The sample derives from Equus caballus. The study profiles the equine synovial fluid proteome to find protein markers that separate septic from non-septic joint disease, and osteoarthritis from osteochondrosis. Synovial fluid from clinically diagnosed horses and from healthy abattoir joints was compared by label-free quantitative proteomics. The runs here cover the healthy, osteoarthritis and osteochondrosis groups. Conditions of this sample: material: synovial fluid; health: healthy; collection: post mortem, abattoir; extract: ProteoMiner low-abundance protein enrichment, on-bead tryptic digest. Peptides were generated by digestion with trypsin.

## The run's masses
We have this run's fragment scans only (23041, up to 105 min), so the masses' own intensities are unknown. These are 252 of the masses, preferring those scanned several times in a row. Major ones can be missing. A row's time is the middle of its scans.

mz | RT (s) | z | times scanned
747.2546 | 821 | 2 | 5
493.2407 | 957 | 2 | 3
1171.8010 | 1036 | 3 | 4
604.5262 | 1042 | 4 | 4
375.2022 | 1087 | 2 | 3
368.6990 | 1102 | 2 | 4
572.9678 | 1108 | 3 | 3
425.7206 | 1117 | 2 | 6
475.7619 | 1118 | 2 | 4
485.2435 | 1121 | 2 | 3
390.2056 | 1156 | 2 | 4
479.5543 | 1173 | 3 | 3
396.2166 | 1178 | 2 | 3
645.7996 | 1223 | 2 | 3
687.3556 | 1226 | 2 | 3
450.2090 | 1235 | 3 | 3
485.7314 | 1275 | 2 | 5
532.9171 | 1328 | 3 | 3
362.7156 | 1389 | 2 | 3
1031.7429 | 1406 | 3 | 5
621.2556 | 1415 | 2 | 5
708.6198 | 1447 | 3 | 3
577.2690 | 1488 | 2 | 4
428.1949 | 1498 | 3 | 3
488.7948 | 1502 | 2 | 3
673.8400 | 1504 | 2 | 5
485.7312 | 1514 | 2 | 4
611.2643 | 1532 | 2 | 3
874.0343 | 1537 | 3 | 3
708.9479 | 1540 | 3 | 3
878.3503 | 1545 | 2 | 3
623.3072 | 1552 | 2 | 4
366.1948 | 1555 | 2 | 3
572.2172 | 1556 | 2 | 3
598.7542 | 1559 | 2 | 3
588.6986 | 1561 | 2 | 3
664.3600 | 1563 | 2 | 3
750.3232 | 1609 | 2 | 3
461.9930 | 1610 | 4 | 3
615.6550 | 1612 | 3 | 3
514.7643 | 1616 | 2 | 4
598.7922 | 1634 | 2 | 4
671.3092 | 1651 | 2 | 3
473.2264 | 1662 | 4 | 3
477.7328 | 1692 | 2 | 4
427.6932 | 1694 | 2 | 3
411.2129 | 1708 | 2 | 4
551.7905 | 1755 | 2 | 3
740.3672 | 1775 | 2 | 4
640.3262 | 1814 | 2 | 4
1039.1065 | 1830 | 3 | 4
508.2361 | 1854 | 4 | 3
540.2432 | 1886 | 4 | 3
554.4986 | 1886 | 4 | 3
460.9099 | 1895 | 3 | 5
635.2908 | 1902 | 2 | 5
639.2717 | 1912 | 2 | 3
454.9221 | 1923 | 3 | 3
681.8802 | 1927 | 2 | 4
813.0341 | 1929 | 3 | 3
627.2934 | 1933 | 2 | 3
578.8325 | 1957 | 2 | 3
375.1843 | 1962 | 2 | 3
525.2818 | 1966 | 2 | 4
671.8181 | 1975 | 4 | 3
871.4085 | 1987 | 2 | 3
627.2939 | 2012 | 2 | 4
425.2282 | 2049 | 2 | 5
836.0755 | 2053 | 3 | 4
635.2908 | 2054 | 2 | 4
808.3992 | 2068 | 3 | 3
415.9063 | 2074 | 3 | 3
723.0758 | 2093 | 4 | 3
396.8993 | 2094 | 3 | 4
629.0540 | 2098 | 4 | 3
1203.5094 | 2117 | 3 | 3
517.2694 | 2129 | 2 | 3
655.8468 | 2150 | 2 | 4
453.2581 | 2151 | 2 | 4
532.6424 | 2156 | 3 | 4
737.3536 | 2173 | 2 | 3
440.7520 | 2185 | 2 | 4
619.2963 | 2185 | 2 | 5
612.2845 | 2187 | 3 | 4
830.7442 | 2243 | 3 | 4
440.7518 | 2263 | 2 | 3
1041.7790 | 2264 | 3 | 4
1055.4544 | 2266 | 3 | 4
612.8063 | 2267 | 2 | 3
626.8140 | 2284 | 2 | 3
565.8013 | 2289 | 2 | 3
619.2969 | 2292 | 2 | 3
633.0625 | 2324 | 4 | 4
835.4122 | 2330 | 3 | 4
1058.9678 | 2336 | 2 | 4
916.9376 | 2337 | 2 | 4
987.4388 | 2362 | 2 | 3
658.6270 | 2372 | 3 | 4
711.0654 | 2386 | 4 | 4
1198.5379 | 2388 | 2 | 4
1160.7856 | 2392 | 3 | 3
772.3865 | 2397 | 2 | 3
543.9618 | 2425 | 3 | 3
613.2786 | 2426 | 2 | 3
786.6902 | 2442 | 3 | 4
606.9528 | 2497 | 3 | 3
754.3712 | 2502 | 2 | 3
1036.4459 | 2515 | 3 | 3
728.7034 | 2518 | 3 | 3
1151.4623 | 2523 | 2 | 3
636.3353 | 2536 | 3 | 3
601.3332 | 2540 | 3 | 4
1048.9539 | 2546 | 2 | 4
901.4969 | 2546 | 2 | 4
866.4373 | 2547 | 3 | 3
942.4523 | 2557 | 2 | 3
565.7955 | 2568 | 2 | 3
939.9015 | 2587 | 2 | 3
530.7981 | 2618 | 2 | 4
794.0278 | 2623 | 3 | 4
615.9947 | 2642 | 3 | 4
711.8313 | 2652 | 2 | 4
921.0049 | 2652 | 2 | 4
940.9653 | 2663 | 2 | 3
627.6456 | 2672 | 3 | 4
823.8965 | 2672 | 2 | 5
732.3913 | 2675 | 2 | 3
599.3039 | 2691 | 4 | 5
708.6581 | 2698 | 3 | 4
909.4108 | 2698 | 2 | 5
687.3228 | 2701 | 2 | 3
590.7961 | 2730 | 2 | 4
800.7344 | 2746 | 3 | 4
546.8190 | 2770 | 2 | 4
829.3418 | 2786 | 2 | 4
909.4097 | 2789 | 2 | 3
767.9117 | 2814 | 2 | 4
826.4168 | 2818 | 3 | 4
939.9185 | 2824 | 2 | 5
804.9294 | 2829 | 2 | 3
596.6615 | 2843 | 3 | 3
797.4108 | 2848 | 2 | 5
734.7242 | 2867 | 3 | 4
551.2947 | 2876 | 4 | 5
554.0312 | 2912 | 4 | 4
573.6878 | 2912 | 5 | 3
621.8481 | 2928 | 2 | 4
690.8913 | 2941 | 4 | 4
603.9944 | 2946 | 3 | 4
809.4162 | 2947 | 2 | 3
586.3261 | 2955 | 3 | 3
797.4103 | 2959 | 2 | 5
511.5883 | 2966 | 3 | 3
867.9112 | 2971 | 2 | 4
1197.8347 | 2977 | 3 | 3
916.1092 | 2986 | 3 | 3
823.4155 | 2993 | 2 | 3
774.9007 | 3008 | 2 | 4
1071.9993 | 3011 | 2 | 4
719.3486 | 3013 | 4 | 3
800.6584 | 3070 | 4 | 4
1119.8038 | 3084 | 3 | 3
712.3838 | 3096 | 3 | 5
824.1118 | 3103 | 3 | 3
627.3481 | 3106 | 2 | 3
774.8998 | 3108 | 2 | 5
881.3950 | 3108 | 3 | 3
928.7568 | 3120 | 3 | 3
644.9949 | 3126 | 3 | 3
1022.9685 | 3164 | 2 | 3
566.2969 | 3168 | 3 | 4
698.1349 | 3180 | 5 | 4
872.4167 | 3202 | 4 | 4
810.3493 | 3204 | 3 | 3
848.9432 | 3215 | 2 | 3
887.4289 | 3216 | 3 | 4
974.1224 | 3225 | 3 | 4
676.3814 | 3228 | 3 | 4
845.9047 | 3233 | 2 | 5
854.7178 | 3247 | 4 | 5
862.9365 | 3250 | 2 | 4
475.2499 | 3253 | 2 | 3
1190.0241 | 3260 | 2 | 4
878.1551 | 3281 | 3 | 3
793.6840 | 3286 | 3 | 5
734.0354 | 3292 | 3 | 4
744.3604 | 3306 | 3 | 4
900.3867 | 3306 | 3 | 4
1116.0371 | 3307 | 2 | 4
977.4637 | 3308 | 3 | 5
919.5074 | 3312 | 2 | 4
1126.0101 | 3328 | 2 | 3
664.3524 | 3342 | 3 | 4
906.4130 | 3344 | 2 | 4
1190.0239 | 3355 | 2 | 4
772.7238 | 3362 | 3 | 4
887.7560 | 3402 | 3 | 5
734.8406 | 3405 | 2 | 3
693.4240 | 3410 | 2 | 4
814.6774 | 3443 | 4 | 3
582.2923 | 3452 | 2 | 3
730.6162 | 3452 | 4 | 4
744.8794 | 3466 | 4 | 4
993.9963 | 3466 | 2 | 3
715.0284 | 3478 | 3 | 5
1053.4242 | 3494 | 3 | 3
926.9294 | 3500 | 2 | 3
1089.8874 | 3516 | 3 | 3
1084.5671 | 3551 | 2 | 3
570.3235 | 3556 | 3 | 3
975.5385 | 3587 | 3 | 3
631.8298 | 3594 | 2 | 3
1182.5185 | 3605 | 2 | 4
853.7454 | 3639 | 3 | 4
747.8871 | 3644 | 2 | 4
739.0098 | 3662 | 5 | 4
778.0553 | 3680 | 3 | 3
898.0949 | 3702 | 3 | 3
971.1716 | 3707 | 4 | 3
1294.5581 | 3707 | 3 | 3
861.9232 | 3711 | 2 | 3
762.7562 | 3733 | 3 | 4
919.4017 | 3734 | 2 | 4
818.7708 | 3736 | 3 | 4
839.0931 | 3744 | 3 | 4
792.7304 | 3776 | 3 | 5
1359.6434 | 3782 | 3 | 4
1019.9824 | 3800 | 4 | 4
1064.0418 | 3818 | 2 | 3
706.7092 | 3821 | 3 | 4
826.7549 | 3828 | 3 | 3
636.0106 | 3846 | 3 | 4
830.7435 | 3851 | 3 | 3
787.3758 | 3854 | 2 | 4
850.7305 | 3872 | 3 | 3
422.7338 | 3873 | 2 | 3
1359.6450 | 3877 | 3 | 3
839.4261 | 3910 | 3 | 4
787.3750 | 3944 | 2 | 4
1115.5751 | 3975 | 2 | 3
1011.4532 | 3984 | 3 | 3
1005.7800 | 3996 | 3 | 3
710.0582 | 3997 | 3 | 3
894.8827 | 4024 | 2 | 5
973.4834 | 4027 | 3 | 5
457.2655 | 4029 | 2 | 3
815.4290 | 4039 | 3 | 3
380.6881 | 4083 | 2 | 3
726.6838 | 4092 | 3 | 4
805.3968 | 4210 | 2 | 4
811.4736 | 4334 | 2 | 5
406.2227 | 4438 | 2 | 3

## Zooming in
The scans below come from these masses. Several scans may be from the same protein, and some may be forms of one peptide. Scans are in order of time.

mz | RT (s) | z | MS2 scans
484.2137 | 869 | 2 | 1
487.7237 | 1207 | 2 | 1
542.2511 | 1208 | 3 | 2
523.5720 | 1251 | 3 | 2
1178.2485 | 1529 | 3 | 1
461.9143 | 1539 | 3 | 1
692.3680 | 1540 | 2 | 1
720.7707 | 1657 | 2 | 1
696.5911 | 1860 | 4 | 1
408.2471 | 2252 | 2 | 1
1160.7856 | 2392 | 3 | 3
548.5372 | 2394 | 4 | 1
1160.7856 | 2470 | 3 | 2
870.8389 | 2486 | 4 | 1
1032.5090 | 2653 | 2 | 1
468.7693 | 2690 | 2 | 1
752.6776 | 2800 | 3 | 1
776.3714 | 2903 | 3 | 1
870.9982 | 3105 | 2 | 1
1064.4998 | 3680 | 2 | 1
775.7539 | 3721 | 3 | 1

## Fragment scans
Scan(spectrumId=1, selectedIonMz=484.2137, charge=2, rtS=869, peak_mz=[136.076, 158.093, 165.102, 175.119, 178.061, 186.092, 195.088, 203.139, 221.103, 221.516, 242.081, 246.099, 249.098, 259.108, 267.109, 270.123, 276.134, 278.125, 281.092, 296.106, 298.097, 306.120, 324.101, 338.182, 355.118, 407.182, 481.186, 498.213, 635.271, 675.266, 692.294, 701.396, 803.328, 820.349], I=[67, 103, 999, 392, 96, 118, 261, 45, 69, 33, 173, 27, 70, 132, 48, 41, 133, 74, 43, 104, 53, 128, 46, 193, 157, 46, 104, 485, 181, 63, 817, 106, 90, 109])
Possible peptides:
#1 FQGHC(+57.02)YR: 99%
From: Aggrecan core protein (ACAN, F7C3C6)
Ion assignments:
m/z 692.29: y(5)
m/z 498.21: y(3)
m/z 175.12: y(1)
m/z 195.09: internal-GH
m/z 338.18: y(2)
m/z 635.27: y(4)
m/z 355.12: internal-GHC(+57.02)
m/z 276.13: b(2)
m/z 259.11: b(2)-NH3
m/z 820.35: y(6)
m/z 481.19: y(3)-NH3
m/z 296.11: internal-C(+57.02)Y-CO
m/z 158.09: y(1)-NH3
m/z 803.33: y(6)-NH3
m/z 136.08: imm Y
m/z 675.27: y(5)-NH3
m/z 298.10: internal-HC(+57.02)
m/z 324.10: internal-C(+57.02)Y

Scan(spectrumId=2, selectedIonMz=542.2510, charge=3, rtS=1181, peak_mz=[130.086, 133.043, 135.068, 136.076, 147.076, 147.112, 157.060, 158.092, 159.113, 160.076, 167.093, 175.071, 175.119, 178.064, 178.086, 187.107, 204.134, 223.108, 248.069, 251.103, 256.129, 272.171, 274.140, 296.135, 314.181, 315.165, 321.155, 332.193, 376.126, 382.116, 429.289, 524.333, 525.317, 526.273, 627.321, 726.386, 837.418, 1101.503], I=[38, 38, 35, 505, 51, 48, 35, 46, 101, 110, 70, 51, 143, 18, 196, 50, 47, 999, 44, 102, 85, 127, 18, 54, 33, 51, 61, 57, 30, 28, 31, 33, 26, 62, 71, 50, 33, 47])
Possible peptides:
#1 SYSSVSC(+57.02)QVTH(+57.02)QGK: 90%
From: Immmunoglobulin lambda light chain variable region (IGL, A0A0A1E493)
Ion assignments:
m/z 223.11: a(2)
m/z 136.08: imm Y
m/z 251.10: b(2)
m/z 256.13: internal-SSV-H2O
m/z 627.32: y(5)
m/z 526.27: y(4)
m/z 332.19: y(3)
m/z 296.14: internal-TH(+57.02)
m/z 147.08: internal-SS-CO
m/z 315.17: y(3)-NH3
m/z 175.07: internal-SS
m/z 726.39: y(6)
m/z 187.11: y(2)-NH3
m/z 147.11: y(1)
m/z 1101.50: y(9)
m/z 204.13: y(2)
m/z 248.07: internal-SC(+57.02)
m/z 130.09: y(1)-NH3
m/z 133.04: imm C(cam)
m/z 157.06: internal-SS-H2O
m/z 837.42: y(7)-NH3
m/z 314.18: y(3)-H2O
m/z 376.13: internal-SC(+57.02)Q
m/z 274.14: internal-SSV

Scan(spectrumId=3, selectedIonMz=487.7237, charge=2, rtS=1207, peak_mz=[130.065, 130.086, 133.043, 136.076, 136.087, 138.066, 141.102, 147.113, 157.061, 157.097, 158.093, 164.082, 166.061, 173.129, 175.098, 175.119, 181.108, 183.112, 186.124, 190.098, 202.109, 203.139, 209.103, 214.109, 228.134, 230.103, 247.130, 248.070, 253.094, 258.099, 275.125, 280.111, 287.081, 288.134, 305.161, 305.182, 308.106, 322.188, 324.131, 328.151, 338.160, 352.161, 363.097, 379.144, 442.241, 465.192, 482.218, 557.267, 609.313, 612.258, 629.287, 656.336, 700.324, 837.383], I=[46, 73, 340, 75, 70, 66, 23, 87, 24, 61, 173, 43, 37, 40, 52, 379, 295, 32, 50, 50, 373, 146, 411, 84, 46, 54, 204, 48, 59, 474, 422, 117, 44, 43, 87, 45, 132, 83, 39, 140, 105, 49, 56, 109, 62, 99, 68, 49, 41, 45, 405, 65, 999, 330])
Possible peptides:
#1 HHAFC(+57.02)FR: 99%
From: Aggrecan core protein (ACAN, F7C3C6)
Ion assignments:
m/z 700.32: y(5)
m/z 275.13: b(2)
m/z 209.10: internal-HA
m/z 629.29: y(4)
m/z 175.12: y(1)
m/z 133.04: imm C(cam)
m/z 837.38: y(6)
m/z 181.11: internal-HA-CO
m/z 247.13: a(2)
m/z 158.09: y(1)-NH3
m/z 328.15: b(3)-H2O
m/z 308.11: internal-FC(+57.02)
m/z 280.11: internal-FC(+57.02)-CO
m/z 379.14: internal-AFC(+57.02)
m/z 465.19: y(3)-NH3
m/z 305.16: y(2)-NH3
m/z 322.19: y(2)
m/z 482.22: y(3)
m/z 612.26: y(4)-NH3

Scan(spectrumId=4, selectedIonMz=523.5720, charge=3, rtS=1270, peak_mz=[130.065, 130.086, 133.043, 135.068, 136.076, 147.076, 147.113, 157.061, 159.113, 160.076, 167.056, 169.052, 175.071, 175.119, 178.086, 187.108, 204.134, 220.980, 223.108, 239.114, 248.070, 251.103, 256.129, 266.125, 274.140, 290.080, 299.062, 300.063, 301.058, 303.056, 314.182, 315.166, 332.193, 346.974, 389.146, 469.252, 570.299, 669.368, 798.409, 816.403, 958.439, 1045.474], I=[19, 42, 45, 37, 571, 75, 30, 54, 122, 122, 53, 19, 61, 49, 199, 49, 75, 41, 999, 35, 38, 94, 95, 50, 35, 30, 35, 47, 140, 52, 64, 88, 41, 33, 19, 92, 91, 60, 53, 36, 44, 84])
Against scan 2, this peptide measures about 56.04 Da lighter. Shared peaks include that scan's b(2), y(1), y(2) and y(3). Shifted by that mass: scan 2's y(9) to 1045.47.
Possible peptides:
#1 SYSSVSC(+57.02)Q(+0.98)VTHQGK: 99%
From: Immmunoglobulin lambda light chain variable region (IGL, A0A0A1E493)
Ion assignments:
m/z 223.11: a(2)
m/z 136.08: imm Y
m/z 256.13: internal-SSV-H2O
m/z 251.10: b(2)
m/z 469.25: y(4)
m/z 570.30: y(5)
m/z 315.17: y(3)-NH3
m/z 1045.47: y(9)
m/z 147.08: internal-SS-CO
m/z 204.13: y(2)
m/z 314.18: y(3)-H2O
m/z 175.07: internal-SS
m/z 669.37: y(6)
m/z 157.06: internal-SS-H2O
m/z 798.41: y(7)
m/z 266.13: internal-HQ
m/z 187.11: y(2)-NH3
m/z 133.04: imm C(cam)
m/z 958.44: y(8)
m/z 130.09: y(1)-NH3
m/z 332.19: y(3)
m/z 248.07: internal-SC(+57.02)
m/z 239.11: internal-TH
m/z 274.14: internal-SSV
m/z 290.08: internal-C(+57.02)Q(+0.98)
m/z 147.11: y(1)
m/z 389.15: internal-C(+57.02)Q(+0.98)V

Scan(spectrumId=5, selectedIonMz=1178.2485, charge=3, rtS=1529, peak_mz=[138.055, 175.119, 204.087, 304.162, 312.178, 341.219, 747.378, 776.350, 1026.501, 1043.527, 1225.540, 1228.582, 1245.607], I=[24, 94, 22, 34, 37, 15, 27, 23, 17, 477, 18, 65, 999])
Possible peptides:
#1 SLREAQAGETEEAETVSAM(+15.99)ALLSVGAEQAQAAAAR: 60%
#2 none of these: 40%
From: Histone deacetylase (HDAC5, F6X9B0), if the peptide is right
Ion assignments:
m/z 1245.61: b(24) 2+
m/z 1043.53: b(10)
m/z 175.12: y(1)
m/z 1026.50: b(10)-NH3

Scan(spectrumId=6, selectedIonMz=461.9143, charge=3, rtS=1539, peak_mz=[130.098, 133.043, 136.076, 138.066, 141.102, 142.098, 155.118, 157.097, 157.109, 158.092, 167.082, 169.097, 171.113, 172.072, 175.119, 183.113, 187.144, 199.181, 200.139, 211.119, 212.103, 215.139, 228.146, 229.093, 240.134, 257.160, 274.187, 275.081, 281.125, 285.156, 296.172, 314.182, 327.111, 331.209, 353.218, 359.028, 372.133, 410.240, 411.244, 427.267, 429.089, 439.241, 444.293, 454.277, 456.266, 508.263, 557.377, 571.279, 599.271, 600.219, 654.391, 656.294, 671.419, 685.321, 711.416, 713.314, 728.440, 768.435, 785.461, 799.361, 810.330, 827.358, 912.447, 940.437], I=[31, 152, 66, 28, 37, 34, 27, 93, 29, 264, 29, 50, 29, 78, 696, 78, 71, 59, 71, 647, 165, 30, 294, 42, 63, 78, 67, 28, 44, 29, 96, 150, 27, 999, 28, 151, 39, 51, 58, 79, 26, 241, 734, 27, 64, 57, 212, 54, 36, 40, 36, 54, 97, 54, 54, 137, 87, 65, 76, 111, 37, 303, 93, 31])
Possible peptides:
#1 ARPNC(+57.02)GGNLLGVR: 99%
From: Aggrecan core protein (ACAN, F7C3C6)
Ion assignments:
m/z 331.21: y(3)
m/z 444.29: y(4)
m/z 175.12: y(1)
m/z 211.12: b(2)-NH3
m/z 827.36: b(8)
m/z 228.15: b(2)
m/z 158.09: y(1)-NH3
m/z 439.24: b(4)
m/z 557.38: y(5)
m/z 212.10: internal-PN
m/z 133.04: imm C(cam)
m/z 314.18: y(3)-NH3
m/z 713.31: b(7)
m/z 799.36: a(8)
m/z 671.42: y(6)
m/z 912.45: a(9)
m/z 157.10: internal-GV
m/z 728.44: y(7)
m/z 427.27: y(4)-NH3
m/z 172.07: internal-GN
m/z 257.16: y(2)-NH3
m/z 785.46: y(8)
m/z 274.19: y(2)
m/z 768.44: y(8)-NH3
m/z 411.24: a(4)
m/z 656.29: b(6)
m/z 711.42: y(7)-NH3
m/z 685.32: a(7)
m/z 571.28: a(5)
m/z 229.09: internal-GGN
m/z 600.22: internal-PNC(+57.02)GGN
m/z 372.13: internal-PNC(+57.02)
m/z 810.33: b(8)-NH3
m/z 599.27: b(5)
m/z 654.39: y(6)-NH3
m/z 940.44: b(9)
m/z 157.11: y(1)-H2O
m/z 285.16: internal-GNL
m/z 171.11: internal-LG
m/z 275.08: internal-NC(+57.02)

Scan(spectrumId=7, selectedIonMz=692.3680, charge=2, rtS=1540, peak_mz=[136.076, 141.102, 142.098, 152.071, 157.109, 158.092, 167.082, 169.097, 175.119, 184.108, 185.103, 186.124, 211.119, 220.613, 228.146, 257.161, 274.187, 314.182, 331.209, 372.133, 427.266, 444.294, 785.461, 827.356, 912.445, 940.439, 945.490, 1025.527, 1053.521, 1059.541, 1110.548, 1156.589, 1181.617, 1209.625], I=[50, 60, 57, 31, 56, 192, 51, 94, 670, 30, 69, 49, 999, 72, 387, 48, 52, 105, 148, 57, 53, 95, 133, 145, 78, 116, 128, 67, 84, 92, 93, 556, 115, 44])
Same neutral mass as scan 6, in a different charge state and at about the same time. Shared peaks include that scan's b(2), b(8), b(9), y(1), y(2), y(3), y(4) and y(8).
Possible peptides:
#1 ARPNC(+57.02)GGNLLGVR: 99%
From: Aggrecan core protein (ACAN, F7C3C6)
Ion assignments:
m/z 211.12: b(2)-NH3
m/z 175.12: y(1)
m/z 1156.59: y(11)
m/z 228.15: b(2)
m/z 158.09: y(1)-NH3
m/z 331.21: y(3)
m/z 827.36: b(8)
m/z 785.46: y(8)
m/z 945.49: y(9)
m/z 940.44: b(9)
m/z 1181.62: a(12)
m/z 314.18: y(3)-NH3
m/z 444.29: y(4)
m/z 1110.55: b(11)
m/z 1059.54: y(10)
m/z 1053.52: b(10)
m/z 912.45: a(9)
m/z 1025.53: a(10)
m/z 372.13: internal-PNC(+57.02)
m/z 157.11: y(1)-H2O
m/z 427.27: y(4)-NH3
m/z 274.19: y(2)
m/z 257.16: y(2)-NH3
m/z 1209.63: b(12)

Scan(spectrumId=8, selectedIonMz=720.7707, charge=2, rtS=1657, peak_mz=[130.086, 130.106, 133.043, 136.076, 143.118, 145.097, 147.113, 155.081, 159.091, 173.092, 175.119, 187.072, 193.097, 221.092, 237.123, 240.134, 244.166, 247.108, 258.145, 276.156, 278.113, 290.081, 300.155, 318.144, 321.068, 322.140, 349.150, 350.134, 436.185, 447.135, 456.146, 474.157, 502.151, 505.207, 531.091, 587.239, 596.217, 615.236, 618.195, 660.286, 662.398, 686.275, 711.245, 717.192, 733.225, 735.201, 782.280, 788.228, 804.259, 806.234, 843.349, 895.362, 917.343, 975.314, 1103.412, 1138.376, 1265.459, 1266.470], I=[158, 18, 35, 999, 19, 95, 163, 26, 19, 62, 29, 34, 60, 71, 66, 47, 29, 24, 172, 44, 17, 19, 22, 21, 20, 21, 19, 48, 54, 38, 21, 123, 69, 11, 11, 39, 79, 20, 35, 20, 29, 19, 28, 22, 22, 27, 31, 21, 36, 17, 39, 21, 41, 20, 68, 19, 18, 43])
Possible peptides: not identified

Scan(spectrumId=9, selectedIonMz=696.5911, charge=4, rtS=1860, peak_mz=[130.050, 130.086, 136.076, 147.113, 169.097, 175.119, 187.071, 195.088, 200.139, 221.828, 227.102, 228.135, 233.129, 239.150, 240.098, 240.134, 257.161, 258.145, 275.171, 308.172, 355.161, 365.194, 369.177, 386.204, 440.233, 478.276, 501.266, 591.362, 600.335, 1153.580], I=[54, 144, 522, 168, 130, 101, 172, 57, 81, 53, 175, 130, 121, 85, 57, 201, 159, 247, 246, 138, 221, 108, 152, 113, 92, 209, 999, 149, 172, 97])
Possible peptides:
#1 LGHGLLSGEYSKPAAESGDGEQVPEQK: 90%
From: Ubiquitin carboxyl-terminal hydrolase (USP5, A0A9L0TL35)
Ion assignments:
m/z 501.27: y(4)
m/z 136.08: imm Y
m/z 258.15: y(2)-NH3
m/z 275.17: y(2)
m/z 355.16: internal-PEQ
m/z 478.28: b(5)
m/z 240.13: internal-PAA
m/z 227.10: internal-PE
m/z 187.07: internal-GE
m/z 600.34: y(5)
m/z 147.11: y(1)
m/z 257.16: y(2)-H2O
m/z 369.18: internal-PAAE
m/z 591.36: b(6)
m/z 130.09: y(1)-NH3
m/z 308.17: b(3)
m/z 169.10: internal-PA
m/z 228.14: internal-QV
m/z 386.20: y(3)-H2O
m/z 365.19: b(4)
m/z 200.14: internal-QV-CO
m/z 195.09: internal-GH

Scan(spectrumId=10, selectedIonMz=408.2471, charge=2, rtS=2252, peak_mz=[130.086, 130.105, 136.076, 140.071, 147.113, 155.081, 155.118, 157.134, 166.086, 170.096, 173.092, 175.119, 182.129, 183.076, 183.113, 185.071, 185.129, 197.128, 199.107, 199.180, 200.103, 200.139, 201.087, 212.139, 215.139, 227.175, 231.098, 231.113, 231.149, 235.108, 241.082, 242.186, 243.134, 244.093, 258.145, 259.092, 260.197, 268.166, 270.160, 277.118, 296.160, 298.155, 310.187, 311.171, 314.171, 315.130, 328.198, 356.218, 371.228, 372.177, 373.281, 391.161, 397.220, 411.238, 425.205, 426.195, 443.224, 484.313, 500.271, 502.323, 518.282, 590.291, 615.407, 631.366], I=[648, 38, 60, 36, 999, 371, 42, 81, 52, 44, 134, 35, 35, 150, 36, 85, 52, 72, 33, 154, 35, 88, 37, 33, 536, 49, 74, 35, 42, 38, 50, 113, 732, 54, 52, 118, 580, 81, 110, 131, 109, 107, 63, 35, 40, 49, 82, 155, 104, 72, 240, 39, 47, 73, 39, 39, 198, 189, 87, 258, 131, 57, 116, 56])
Possible peptides:
#1 EALELLK: 80%
#2 none of these: 20%
Ion assignments:
m/z 147.11: y(1)
m/z 243.13: internal-LE
m/z 130.09: y(1)-NH3
m/z 260.20: y(2)
m/z 215.14: internal-LE-CO
m/z 502.32: y(4)
m/z 373.28: y(3)
m/z 484.31: y(4)-H2O
m/z 356.22: internal-LEL
m/z 199.18: internal-LL-CO
m/z 183.08: b(2)-H2O
m/z 173.09: a(2)
m/z 615.41: y(5)
m/z 242.19: y(2)-H2O
m/z 296.16: b(3)-H2O
m/z 157.13: internal-AL-CO
m/z 185.13: internal-AL
m/z 227.18: internal-LL
m/z 314.17: b(3)
m/z 425.21: b(4)-H2O
m/z 201.09: b(2)

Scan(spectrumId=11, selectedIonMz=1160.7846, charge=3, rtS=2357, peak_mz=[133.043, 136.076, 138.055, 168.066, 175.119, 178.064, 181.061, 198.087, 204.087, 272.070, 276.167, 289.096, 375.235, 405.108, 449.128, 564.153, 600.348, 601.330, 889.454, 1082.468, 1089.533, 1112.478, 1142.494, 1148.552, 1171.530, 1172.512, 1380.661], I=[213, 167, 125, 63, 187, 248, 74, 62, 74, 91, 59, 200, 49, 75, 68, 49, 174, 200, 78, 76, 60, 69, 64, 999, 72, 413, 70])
Possible peptides:
#1 C(+57.02)QC(+57.02)DELC(+57.02)SYYQSC(+57.02)C(+57.02)ADYQAEC(+57.02)KPQ(+0.98)VTR: 85%
#2 none of these: 15%
From: Vitronectin (VTN, F6V881)
Ion assignments:
m/z 133.04: a(1)
m/z 289.10: b(2)
m/z 601.33: y(5)
m/z 175.12: y(1)
m/z 136.08: imm Y
m/z 272.07: b(2)-NH3
m/z 889.45: y(7)
m/z 405.11: internal-C(+57.02)DE
m/z 1380.66: y(11)
m/z 449.13: b(3)
m/z 1089.53: y(9)
m/z 276.17: y(2)
m/z 564.15: b(4)
m/z 375.24: y(3)

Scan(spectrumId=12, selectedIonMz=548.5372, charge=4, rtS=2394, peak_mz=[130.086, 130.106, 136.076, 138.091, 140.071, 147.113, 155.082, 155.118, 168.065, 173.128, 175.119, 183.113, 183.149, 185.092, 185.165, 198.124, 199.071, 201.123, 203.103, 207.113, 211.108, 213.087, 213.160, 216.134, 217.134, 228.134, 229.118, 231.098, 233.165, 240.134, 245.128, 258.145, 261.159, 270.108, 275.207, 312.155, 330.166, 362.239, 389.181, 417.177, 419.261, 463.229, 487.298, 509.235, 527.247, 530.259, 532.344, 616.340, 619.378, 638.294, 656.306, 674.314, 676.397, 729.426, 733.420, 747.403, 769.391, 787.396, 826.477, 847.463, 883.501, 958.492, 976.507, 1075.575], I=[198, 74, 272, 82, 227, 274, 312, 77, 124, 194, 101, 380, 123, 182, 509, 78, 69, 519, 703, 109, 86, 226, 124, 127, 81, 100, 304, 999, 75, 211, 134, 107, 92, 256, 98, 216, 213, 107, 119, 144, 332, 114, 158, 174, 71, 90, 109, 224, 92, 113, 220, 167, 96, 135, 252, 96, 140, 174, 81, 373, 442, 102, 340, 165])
Possible peptides:
#1 EKGPDFLVTEVENGGSLGSKK: 99%
From: Pyruvate kinase (PKM, A0A3Q2I196)
Ion assignments:
m/z 847.46: y(9)
m/z 976.51: y(10)
m/z 419.26: y(4)
m/z 147.11: y(1)
m/z 270.11: internal-GPD
m/z 733.42: y(8)
m/z 656.31: b(6)-H2O
m/z 312.16: internal-VTE-H2O
m/z 330.17: internal-VTE
m/z 240.13: b(2)-H2O
m/z 130.09: y(1)-NH3
m/z 787.40: b(7)
m/z 509.24: b(5)-H2O
m/z 674.31: b(6)
m/z 1075.58: y(11)
m/z 417.18: internal-GPDF
m/z 769.39: b(7)-H2O
m/z 532.34: y(5)
m/z 258.15: b(2)
m/z 362.24: y(3)
m/z 958.49: y(10)-H2O
m/z 275.21: y(2)
m/z 676.40: y(7)
m/z 619.38: y(6)
m/z 527.25: b(5)
Likely interfering peptide: IVGPLEVNVR, 2+, precursor 548.33. Ions: y(1) 175.12, b(2) 213.16, y(4) 487.30, y(5) 616.34, y(6) 729.43, y(7) 826.48, y(8) 883.50

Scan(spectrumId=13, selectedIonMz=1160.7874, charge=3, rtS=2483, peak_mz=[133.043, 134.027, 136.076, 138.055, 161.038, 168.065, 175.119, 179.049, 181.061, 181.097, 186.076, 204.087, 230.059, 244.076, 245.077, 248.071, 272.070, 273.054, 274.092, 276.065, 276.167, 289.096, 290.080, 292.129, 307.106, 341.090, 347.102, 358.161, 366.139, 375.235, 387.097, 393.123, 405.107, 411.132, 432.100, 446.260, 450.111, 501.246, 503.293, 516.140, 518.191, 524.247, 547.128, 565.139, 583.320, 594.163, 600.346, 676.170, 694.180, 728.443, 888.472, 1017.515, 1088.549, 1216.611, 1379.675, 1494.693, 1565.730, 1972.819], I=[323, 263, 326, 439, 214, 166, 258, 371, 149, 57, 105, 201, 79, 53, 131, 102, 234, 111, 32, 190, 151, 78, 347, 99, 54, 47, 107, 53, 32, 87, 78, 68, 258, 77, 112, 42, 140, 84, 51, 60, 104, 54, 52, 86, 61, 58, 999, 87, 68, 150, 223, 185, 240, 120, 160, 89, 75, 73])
Same precursor as scan 11, but 2 min later. A modification may sit on another residue here, which would move the fragments between the two sites. The peaks in common include scan 11's y(1), y(2) and y(3).
Possible peptides:
#1 C(+57.02)Q(+0.98)C(+57.02)DELC(+57.02)SYYQSC(+57.02)C(+57.02)ADYQAEC(+57.02)KPQVTR: 99%
From: Vitronectin (VTN, F6V881)
Ion assignments:
m/z 600.35: y(5)
m/z 290.08: b(2)
m/z 136.08: imm Y
m/z 133.04: a(1)
m/z 405.11: internal-Q(+0.98)C(+57.02)D
m/z 175.12: y(1)
m/z 1088.55: y(9)
m/z 272.07: b(2)-H2O
m/z 888.47: y(7)
m/z 276.07: internal-C(+57.02)D
m/z 1017.52: y(8)
m/z 1379.68: y(11)
m/z 276.17: y(2)
m/z 728.44: y(6)
m/z 450.11: b(3)
m/z 245.08: internal-DE
m/z 1216.61: y(10)
m/z 432.10: b(3)-H2O
m/z 273.05: b(2)-NH3
m/z 347.10: internal-C(+57.02)AD
m/z 518.19: internal-C(+57.02)DEL
m/z 248.07: internal-C(+57.02)S
m/z 292.13: internal-YQ
m/z 1494.69: y(12)
m/z 375.24: y(3)
m/z 676.17: b(5)-H2O
m/z 565.14: b(4)
m/z 230.06: internal-C(+57.02)S-H2O
m/z 411.13: internal-C(+57.02)SY
m/z 1565.73: y(13)
m/z 1972.82: y(16)
m/z 694.18: b(5)
m/z 393.12: internal-C(+57.02)SY-H2O
m/z 583.32: y(5)-NH3
m/z 358.16: internal-DEL
m/z 547.13: b(4)-H2O
m/z 503.29: y(4)

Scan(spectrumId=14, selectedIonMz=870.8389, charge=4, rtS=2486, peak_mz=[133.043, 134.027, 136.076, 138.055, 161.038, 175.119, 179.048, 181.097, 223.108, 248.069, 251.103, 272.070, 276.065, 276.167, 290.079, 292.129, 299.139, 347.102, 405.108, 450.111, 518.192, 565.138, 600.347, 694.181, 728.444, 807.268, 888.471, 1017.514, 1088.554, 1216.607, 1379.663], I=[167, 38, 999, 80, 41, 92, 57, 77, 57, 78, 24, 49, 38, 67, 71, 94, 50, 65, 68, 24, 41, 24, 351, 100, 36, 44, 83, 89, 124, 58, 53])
The same neutral mass as scan 13, at another charge and at about the same time. Recurring here: scan 13's y(2), y(5), y(6), y(7), y(8), y(9), y(10) and y(11).
Possible peptides:
#1 C(+57.02)Q(+0.98)C(+57.02)DELC(+57.02)SYYQSC(+57.02)C(+57.02)ADYQAEC(+57.02)KPQVTR: 99%
From: Vitronectin (VTN, F6V881)
Ion assignments:
m/z 136.08: imm Y
m/z 600.35: y(5)
m/z 133.04: a(1)
m/z 1088.55: y(9)
m/z 694.18: b(5)
m/z 292.13: internal-YQ
m/z 175.12: y(1)
m/z 1017.51: y(8)
m/z 888.47: y(7)
m/z 248.07: internal-C(+57.02)S
m/z 290.08: b(2)
m/z 405.11: internal-Q(+0.98)C(+57.02)D
m/z 276.17: y(2)
m/z 347.10: internal-C(+57.02)AD
m/z 1216.61: y(10)
m/z 223.11: internal-SY-CO
m/z 1379.66: y(11)
m/z 272.07: b(2)-H2O
m/z 807.27: b(6)
m/z 518.19: internal-C(+57.02)DEL
m/z 276.07: internal-C(+57.02)D
m/z 728.44: y(6)
m/z 450.11: b(3)
m/z 565.14: b(4)
m/z 251.10: internal-SY

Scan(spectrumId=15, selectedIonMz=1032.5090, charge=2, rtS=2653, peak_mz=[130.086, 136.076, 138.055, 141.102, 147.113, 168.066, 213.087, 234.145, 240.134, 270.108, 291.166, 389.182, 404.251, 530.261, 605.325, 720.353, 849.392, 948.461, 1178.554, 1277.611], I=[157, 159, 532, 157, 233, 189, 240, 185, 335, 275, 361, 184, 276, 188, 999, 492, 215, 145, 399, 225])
Relative to scan 12, the neutral mass is about 127.12 Da lighter. Shared peaks include that scan's y(1). Moved by the same mass: scan 12's y(9) to 720.35 (y(8) here), y(10) to 849.39 (y(9) here), y(11) to 948.46 (y(10) here).
Possible peptides:
#1 EKGPDFLVTEVEN(+0.98)GGSLGSK: 99%
From: Pyruvate kinase (PKM, A0A3Q2I196)
Ion assignments:
m/z 605.33: y(7)
m/z 720.35: y(8)
m/z 1178.55: y(12)
m/z 291.17: y(3)
m/z 240.13: b(2)-H2O
m/z 404.25: y(4)
m/z 270.11: internal-GPD
m/z 213.09: internal-PD
m/z 147.11: y(1)
m/z 1277.61: y(13)
m/z 849.39: y(9)
m/z 234.15: y(2)
m/z 130.09: y(1)-NH3
m/z 948.46: y(10)

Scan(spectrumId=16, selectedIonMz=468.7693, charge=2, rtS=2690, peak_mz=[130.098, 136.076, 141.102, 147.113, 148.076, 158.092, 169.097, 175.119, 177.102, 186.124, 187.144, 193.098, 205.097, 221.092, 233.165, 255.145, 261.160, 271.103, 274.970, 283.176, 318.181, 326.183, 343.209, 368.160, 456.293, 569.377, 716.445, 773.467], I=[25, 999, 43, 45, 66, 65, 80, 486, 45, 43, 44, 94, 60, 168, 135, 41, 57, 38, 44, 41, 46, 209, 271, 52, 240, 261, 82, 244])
Possible peptides:
#1 YGFLLPAR: 99%
From: Carboxypeptidase B2 (CPB2, A0A5F5PLV2)
Ion assignments:
m/z 136.08: imm Y
m/z 175.12: y(1)
m/z 343.21: y(3)
m/z 569.38: y(5)
m/z 773.47: y(7)
m/z 456.29: y(4)
m/z 326.18: y(3)-NH3
m/z 221.09: b(2)
m/z 233.17: internal-FL-CO
m/z 193.10: a(2)
m/z 716.45: y(6)
m/z 169.10: internal-PA
m/z 158.09: y(1)-NH3
m/z 205.10: internal-GF
m/z 261.16: internal-FL
m/z 368.16: b(3)
m/z 318.18: internal-GFL
m/z 177.10: internal-GF-CO
m/z 141.10: internal-PA-CO

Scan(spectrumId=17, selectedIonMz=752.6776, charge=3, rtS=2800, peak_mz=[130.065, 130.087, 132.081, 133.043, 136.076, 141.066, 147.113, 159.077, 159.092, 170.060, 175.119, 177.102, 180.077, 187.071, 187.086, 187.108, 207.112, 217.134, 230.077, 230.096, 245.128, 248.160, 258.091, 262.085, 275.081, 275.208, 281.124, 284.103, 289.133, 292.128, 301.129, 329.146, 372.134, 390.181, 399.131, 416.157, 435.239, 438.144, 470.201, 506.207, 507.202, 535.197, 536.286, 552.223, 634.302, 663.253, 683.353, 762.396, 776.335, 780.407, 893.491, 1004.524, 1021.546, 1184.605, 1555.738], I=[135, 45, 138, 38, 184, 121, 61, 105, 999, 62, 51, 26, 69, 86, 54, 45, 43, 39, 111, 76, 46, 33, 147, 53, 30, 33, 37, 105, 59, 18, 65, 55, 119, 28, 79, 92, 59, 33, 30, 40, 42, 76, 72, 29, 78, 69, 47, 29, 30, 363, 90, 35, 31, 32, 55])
Possible peptides:
#1 GEWNDVPC(+57.02)NYQLPFTC(+57.02)KK: 99%
From: Aggrecan core protein (ACAN, F7C3C6)
Ion assignments:
m/z 159.09: imm W
m/z 780.41: y(6)
m/z 136.08: imm Y
m/z 258.09: internal-PC(+57.02)
m/z 372.13: internal-PC(+57.02)N
m/z 230.08: internal-ND
m/z 159.08: a(2)
m/z 416.16: internal-WND
m/z 893.49: y(7)
m/z 187.07: b(2)
m/z 634.30: internal-PFTC(+57.02)K
m/z 535.20: internal-PC(+57.02)NY
m/z 230.10: internal-PC(+57.02)-CO
m/z 536.29: y(4)
m/z 663.25: internal-PC(+57.02)NYQ
m/z 301.13: internal-WN
m/z 147.11: y(1)
m/z 289.13: internal-C(+57.02)K
m/z 435.24: y(3)
m/z 329.15: internal-NDV
m/z 1555.74: y(12)
m/z 262.09: internal-TC(+57.02)
m/z 683.35: y(5)
m/z 245.13: internal-PF
m/z 130.09: y(1)-NH3
m/z 506.21: internal-PFTC(+57.02)
m/z 217.13: internal-PF-CO
m/z 133.04: imm C(cam)
m/z 1004.52: y(8)-NH3
m/z 438.14: internal-C(+57.02)NY
m/z 275.21: y(2)
m/z 1184.61: y(9)
m/z 1021.55: y(8)
m/z 275.08: internal-C(+57.02)N
m/z 776.34: internal-PC(+57.02)NYQL
m/z 762.40: y(6)-H2O
m/z 390.18: internal-TC(+57.02)K
m/z 292.13: internal-YQ

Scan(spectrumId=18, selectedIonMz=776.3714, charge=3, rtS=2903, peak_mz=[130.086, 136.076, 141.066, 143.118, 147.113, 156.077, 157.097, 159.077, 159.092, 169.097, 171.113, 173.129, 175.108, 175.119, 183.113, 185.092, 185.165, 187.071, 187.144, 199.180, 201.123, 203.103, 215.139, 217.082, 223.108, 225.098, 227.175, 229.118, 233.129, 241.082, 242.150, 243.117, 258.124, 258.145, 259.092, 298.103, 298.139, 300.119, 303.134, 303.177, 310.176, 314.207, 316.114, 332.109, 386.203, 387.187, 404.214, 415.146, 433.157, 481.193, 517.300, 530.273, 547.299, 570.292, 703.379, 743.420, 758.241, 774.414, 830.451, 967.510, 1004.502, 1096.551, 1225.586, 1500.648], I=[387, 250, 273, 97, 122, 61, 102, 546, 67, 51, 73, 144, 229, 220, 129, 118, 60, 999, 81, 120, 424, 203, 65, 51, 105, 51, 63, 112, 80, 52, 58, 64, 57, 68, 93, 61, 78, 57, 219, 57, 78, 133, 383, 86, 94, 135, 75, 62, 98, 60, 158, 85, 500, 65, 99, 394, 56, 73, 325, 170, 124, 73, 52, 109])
Possible peptides:
#1 GEEVSLLVDC(+57.02)EEHSPVPFQR: 99%
From: Collagen alpha-1(XV) chain (COL15A1, F6Q947)
Ion assignments:
m/z 187.07: b(2)
m/z 159.08: a(2)
m/z 547.30: y(4)
m/z 201.12: internal-SL
m/z 743.42: y(6)
m/z 316.11: b(3)
m/z 830.45: y(7)
m/z 175.12: y(1)
m/z 967.51: y(8)
m/z 173.13: internal-SL-CO
m/z 314.21: internal-SLL
m/z 183.11: internal-SL-H2O
m/z 199.18: internal-LL-CO
m/z 185.09: internal-SP
m/z 229.12: internal-EV
m/z 1500.65: y(12)
m/z 157.10: internal-SP-CO
m/z 259.09: internal-EE
m/z 530.27: y(4)-NH3
m/z 1096.55: y(9)
m/z 227.18: internal-LL
m/z 298.10: b(3)-H2O
m/z 303.18: y(2)
m/z 241.08: internal-EE-H2O
m/z 1225.59: y(10)
m/z 225.10: internal-HS

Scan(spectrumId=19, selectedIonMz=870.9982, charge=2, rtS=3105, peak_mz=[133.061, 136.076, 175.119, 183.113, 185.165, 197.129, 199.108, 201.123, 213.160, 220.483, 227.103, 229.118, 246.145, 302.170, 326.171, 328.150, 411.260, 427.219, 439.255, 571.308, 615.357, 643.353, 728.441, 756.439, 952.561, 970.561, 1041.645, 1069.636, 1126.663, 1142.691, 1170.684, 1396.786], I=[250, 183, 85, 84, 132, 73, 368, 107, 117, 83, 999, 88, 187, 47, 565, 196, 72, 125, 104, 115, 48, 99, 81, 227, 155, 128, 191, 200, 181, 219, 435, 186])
Possible peptides:
#1 RGSQTLILTVTPEVIN: 99%
From: HtrA serine peptidase 4 (HTRA4, F6QQ32)
Ion assignments:
m/z 326.17: internal-PEV
m/z 1170.68: b(11)
m/z 133.06: y(1)
m/z 756.44: b(7)
m/z 1142.69: a(11)
m/z 1069.64: b(10)
m/z 328.15: internal-TPE
m/z 1041.65: a(10)
m/z 246.15: y(2)
m/z 1396.79: b(13)
m/z 952.56: b(9)-H2O
m/z 970.56: b(9)
m/z 427.22: internal-VTPE
m/z 571.31: y(5)
m/z 439.26: internal-PEVI
m/z 643.35: b(6)
m/z 229.12: y(2)-NH3
m/z 728.44: a(7)
m/z 615.36: a(6)
m/z 302.17: internal-TVT

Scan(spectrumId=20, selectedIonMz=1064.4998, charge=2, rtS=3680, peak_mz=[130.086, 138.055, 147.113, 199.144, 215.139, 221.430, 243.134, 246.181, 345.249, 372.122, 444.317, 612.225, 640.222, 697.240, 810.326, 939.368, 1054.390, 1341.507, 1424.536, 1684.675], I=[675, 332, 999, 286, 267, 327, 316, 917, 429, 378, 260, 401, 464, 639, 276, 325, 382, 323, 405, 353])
Possible peptides:
#1 C(+39.99)EVMHGIEDSEATLEVVVK: 70%
#2 none of these: 30%
From: Aggrecan core protein (ACAN, F7C3C6), if the peptide is right
Ion assignments:
m/z 147.11: y(1)
m/z 246.18: y(2)
m/z 130.09: y(1)-NH3
m/z 697.24: b(6)
m/z 640.22: b(5)
m/z 345.25: y(3)
m/z 1424.54: b(13)-H2O
m/z 612.23: a(5)
m/z 1054.39: b(9)
m/z 372.12: b(3)
m/z 1684.68: b(15)
m/z 939.37: b(8)
m/z 1341.51: b(12)
m/z 243.13: internal-IE
m/z 199.14: internal-VV
m/z 810.33: b(7)
m/z 215.14: internal-TL
m/z 444.32: y(4)

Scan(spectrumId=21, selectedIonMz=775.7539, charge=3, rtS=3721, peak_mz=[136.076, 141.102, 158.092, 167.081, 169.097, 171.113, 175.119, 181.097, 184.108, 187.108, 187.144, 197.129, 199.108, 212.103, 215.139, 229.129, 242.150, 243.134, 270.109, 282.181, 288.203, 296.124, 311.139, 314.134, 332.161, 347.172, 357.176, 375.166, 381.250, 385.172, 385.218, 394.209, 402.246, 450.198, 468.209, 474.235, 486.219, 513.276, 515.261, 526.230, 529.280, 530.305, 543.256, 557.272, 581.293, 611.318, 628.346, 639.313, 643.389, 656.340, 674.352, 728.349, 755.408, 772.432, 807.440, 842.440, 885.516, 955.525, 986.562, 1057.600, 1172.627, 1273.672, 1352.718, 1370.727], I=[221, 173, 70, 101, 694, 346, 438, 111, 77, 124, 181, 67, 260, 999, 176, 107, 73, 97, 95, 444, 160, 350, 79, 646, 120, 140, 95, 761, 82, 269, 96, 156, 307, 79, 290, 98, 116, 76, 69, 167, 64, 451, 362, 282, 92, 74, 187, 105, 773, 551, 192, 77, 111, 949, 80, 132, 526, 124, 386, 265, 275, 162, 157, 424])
Possible peptides:
#1 VSLPNYPAIPTDATLELQNLR: 99%
From: Aggrecan core protein (ACAN, F7C3C6)
Ion assignments:
m/z 212.10: internal-PN
m/z 772.43: y(6)
m/z 643.39: y(5)
m/z 375.17: internal-PNY
m/z 169.10: b(2)-H2O
m/z 314.13: internal-PTD
m/z 656.34: b(6)-H2O
m/z 885.52: y(7)
m/z 530.31: y(4)
m/z 282.18: b(3)-H2O
m/z 175.12: y(1)
m/z 1370.73: y(12)
m/z 986.56: y(8)
m/z 543.26: internal-PNYPA
m/z 296.12: internal-PTD-H2O
m/z 171.11: internal-PT-CO
m/z 402.25: y(3)
m/z 1172.63: y(10)
m/z 385.17: internal-PTDA
m/z 1057.60: y(9)
m/z 199.11: internal-PT
m/z 136.08: imm Y
m/z 674.35: b(6)
m/z 187.14: internal-TL-CO
m/z 215.14: internal-TL
m/z 1273.67: y(11)
m/z 288.20: y(2)
m/z 1352.72: y(12)-H2O
m/z 842.44: b(8)
m/z 187.11: b(2)
m/z 955.53: b(9)
m/z 332.16: internal-YPA
m/z 486.22: internal-PTDAT
m/z 755.41: y(6)-NH3
m/z 181.10: internal-PT-H2O
m/z 243.13: internal-LE
m/z 385.22: y(3)-NH3
m/z 184.11: internal-PN-CO
m/z 513.28: y(4)-NH3
m/z 242.15: internal-LQ
m/z 158.09: y(1)-NH3
m/z 197.13: internal-TL-H2O

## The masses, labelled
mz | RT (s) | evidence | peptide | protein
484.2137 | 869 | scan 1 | FQGHC(+57.02)YR | ACAN
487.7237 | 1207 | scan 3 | HHAFC(+57.02)FR | ACAN
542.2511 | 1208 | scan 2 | SYSSVSC(+57.02)QVTH(+57.02)QGK | IGL
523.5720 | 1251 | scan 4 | SYSSVSC(+57.02)Q(+0.98)VTHQGK | IGL
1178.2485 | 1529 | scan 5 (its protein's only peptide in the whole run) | SLREAQAGETEEAETVSAM(+15.99)ALLSVGAEQAQAAAAR (uncertain) | HDAC5, if the peptide is right (rests on one peptide)
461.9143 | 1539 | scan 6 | ARPNC(+57.02)GGNLLGVR | ACAN
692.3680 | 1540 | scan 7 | ARPNC(+57.02)GGNLLGVR | ACAN
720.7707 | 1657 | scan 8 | unknown | -
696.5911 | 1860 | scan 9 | LGHGLLSGEYSKPAAESGDGEQVPEQK | USP5
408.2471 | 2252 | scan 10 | EALELLK (uncertain) | -
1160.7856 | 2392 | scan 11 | C(+57.02)QC(+57.02)DELC(+57.02)SYYQSC(+57.02)C(+57.02)ADYQAEC(+57.02)KPQ(+0.98)VTR | VTN
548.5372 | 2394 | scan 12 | EKGPDFLVTEVENGGSLGSKK | PKM
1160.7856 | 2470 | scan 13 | C(+57.02)Q(+0.98)C(+57.02)DELC(+57.02)SYYQSC(+57.02)C(+57.02)ADYQAEC(+57.02)KPQVTR | VTN
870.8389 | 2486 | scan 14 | C(+57.02)Q(+0.98)C(+57.02)DELC(+57.02)SYYQSC(+57.02)C(+57.02)ADYQAEC(+57.02)KPQVTR | VTN
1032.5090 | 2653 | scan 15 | EKGPDFLVTEVEN(+0.98)GGSLGSK | PKM
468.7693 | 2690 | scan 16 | YGFLLPAR | CPB2
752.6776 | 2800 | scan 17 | GEWNDVPC(+57.02)NYQLPFTC(+57.02)KK | ACAN
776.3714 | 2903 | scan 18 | GEEVSLLVDC(+57.02)EEHSPVPFQR | COL15A1
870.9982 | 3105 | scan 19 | RGSQTLILTVTPEVIN | HTRA4
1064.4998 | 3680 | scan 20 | C(+39.99)EVMHGIEDSEATLEVVVK (uncertain) | ACAN, if the peptide is right
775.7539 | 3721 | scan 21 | VSLPNYPAIPTDATLELQNLR | ACAN

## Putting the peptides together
- Scans 1, 3, 6, 7, 17 and 21: 5 peptides of Aggrecan core protein (ACAN, F7C3C6). These scans cover residues 104-124, 314-326, 675-681, 2462-2468 and 2560-2577 of its 2665 residues. Scan 20 may belong here too.
- Scans 12 and 15: 2 peptides of Pyruvate kinase (PKM, A0A3Q2I196). These scans cover residues 253-273 of its 597 residues.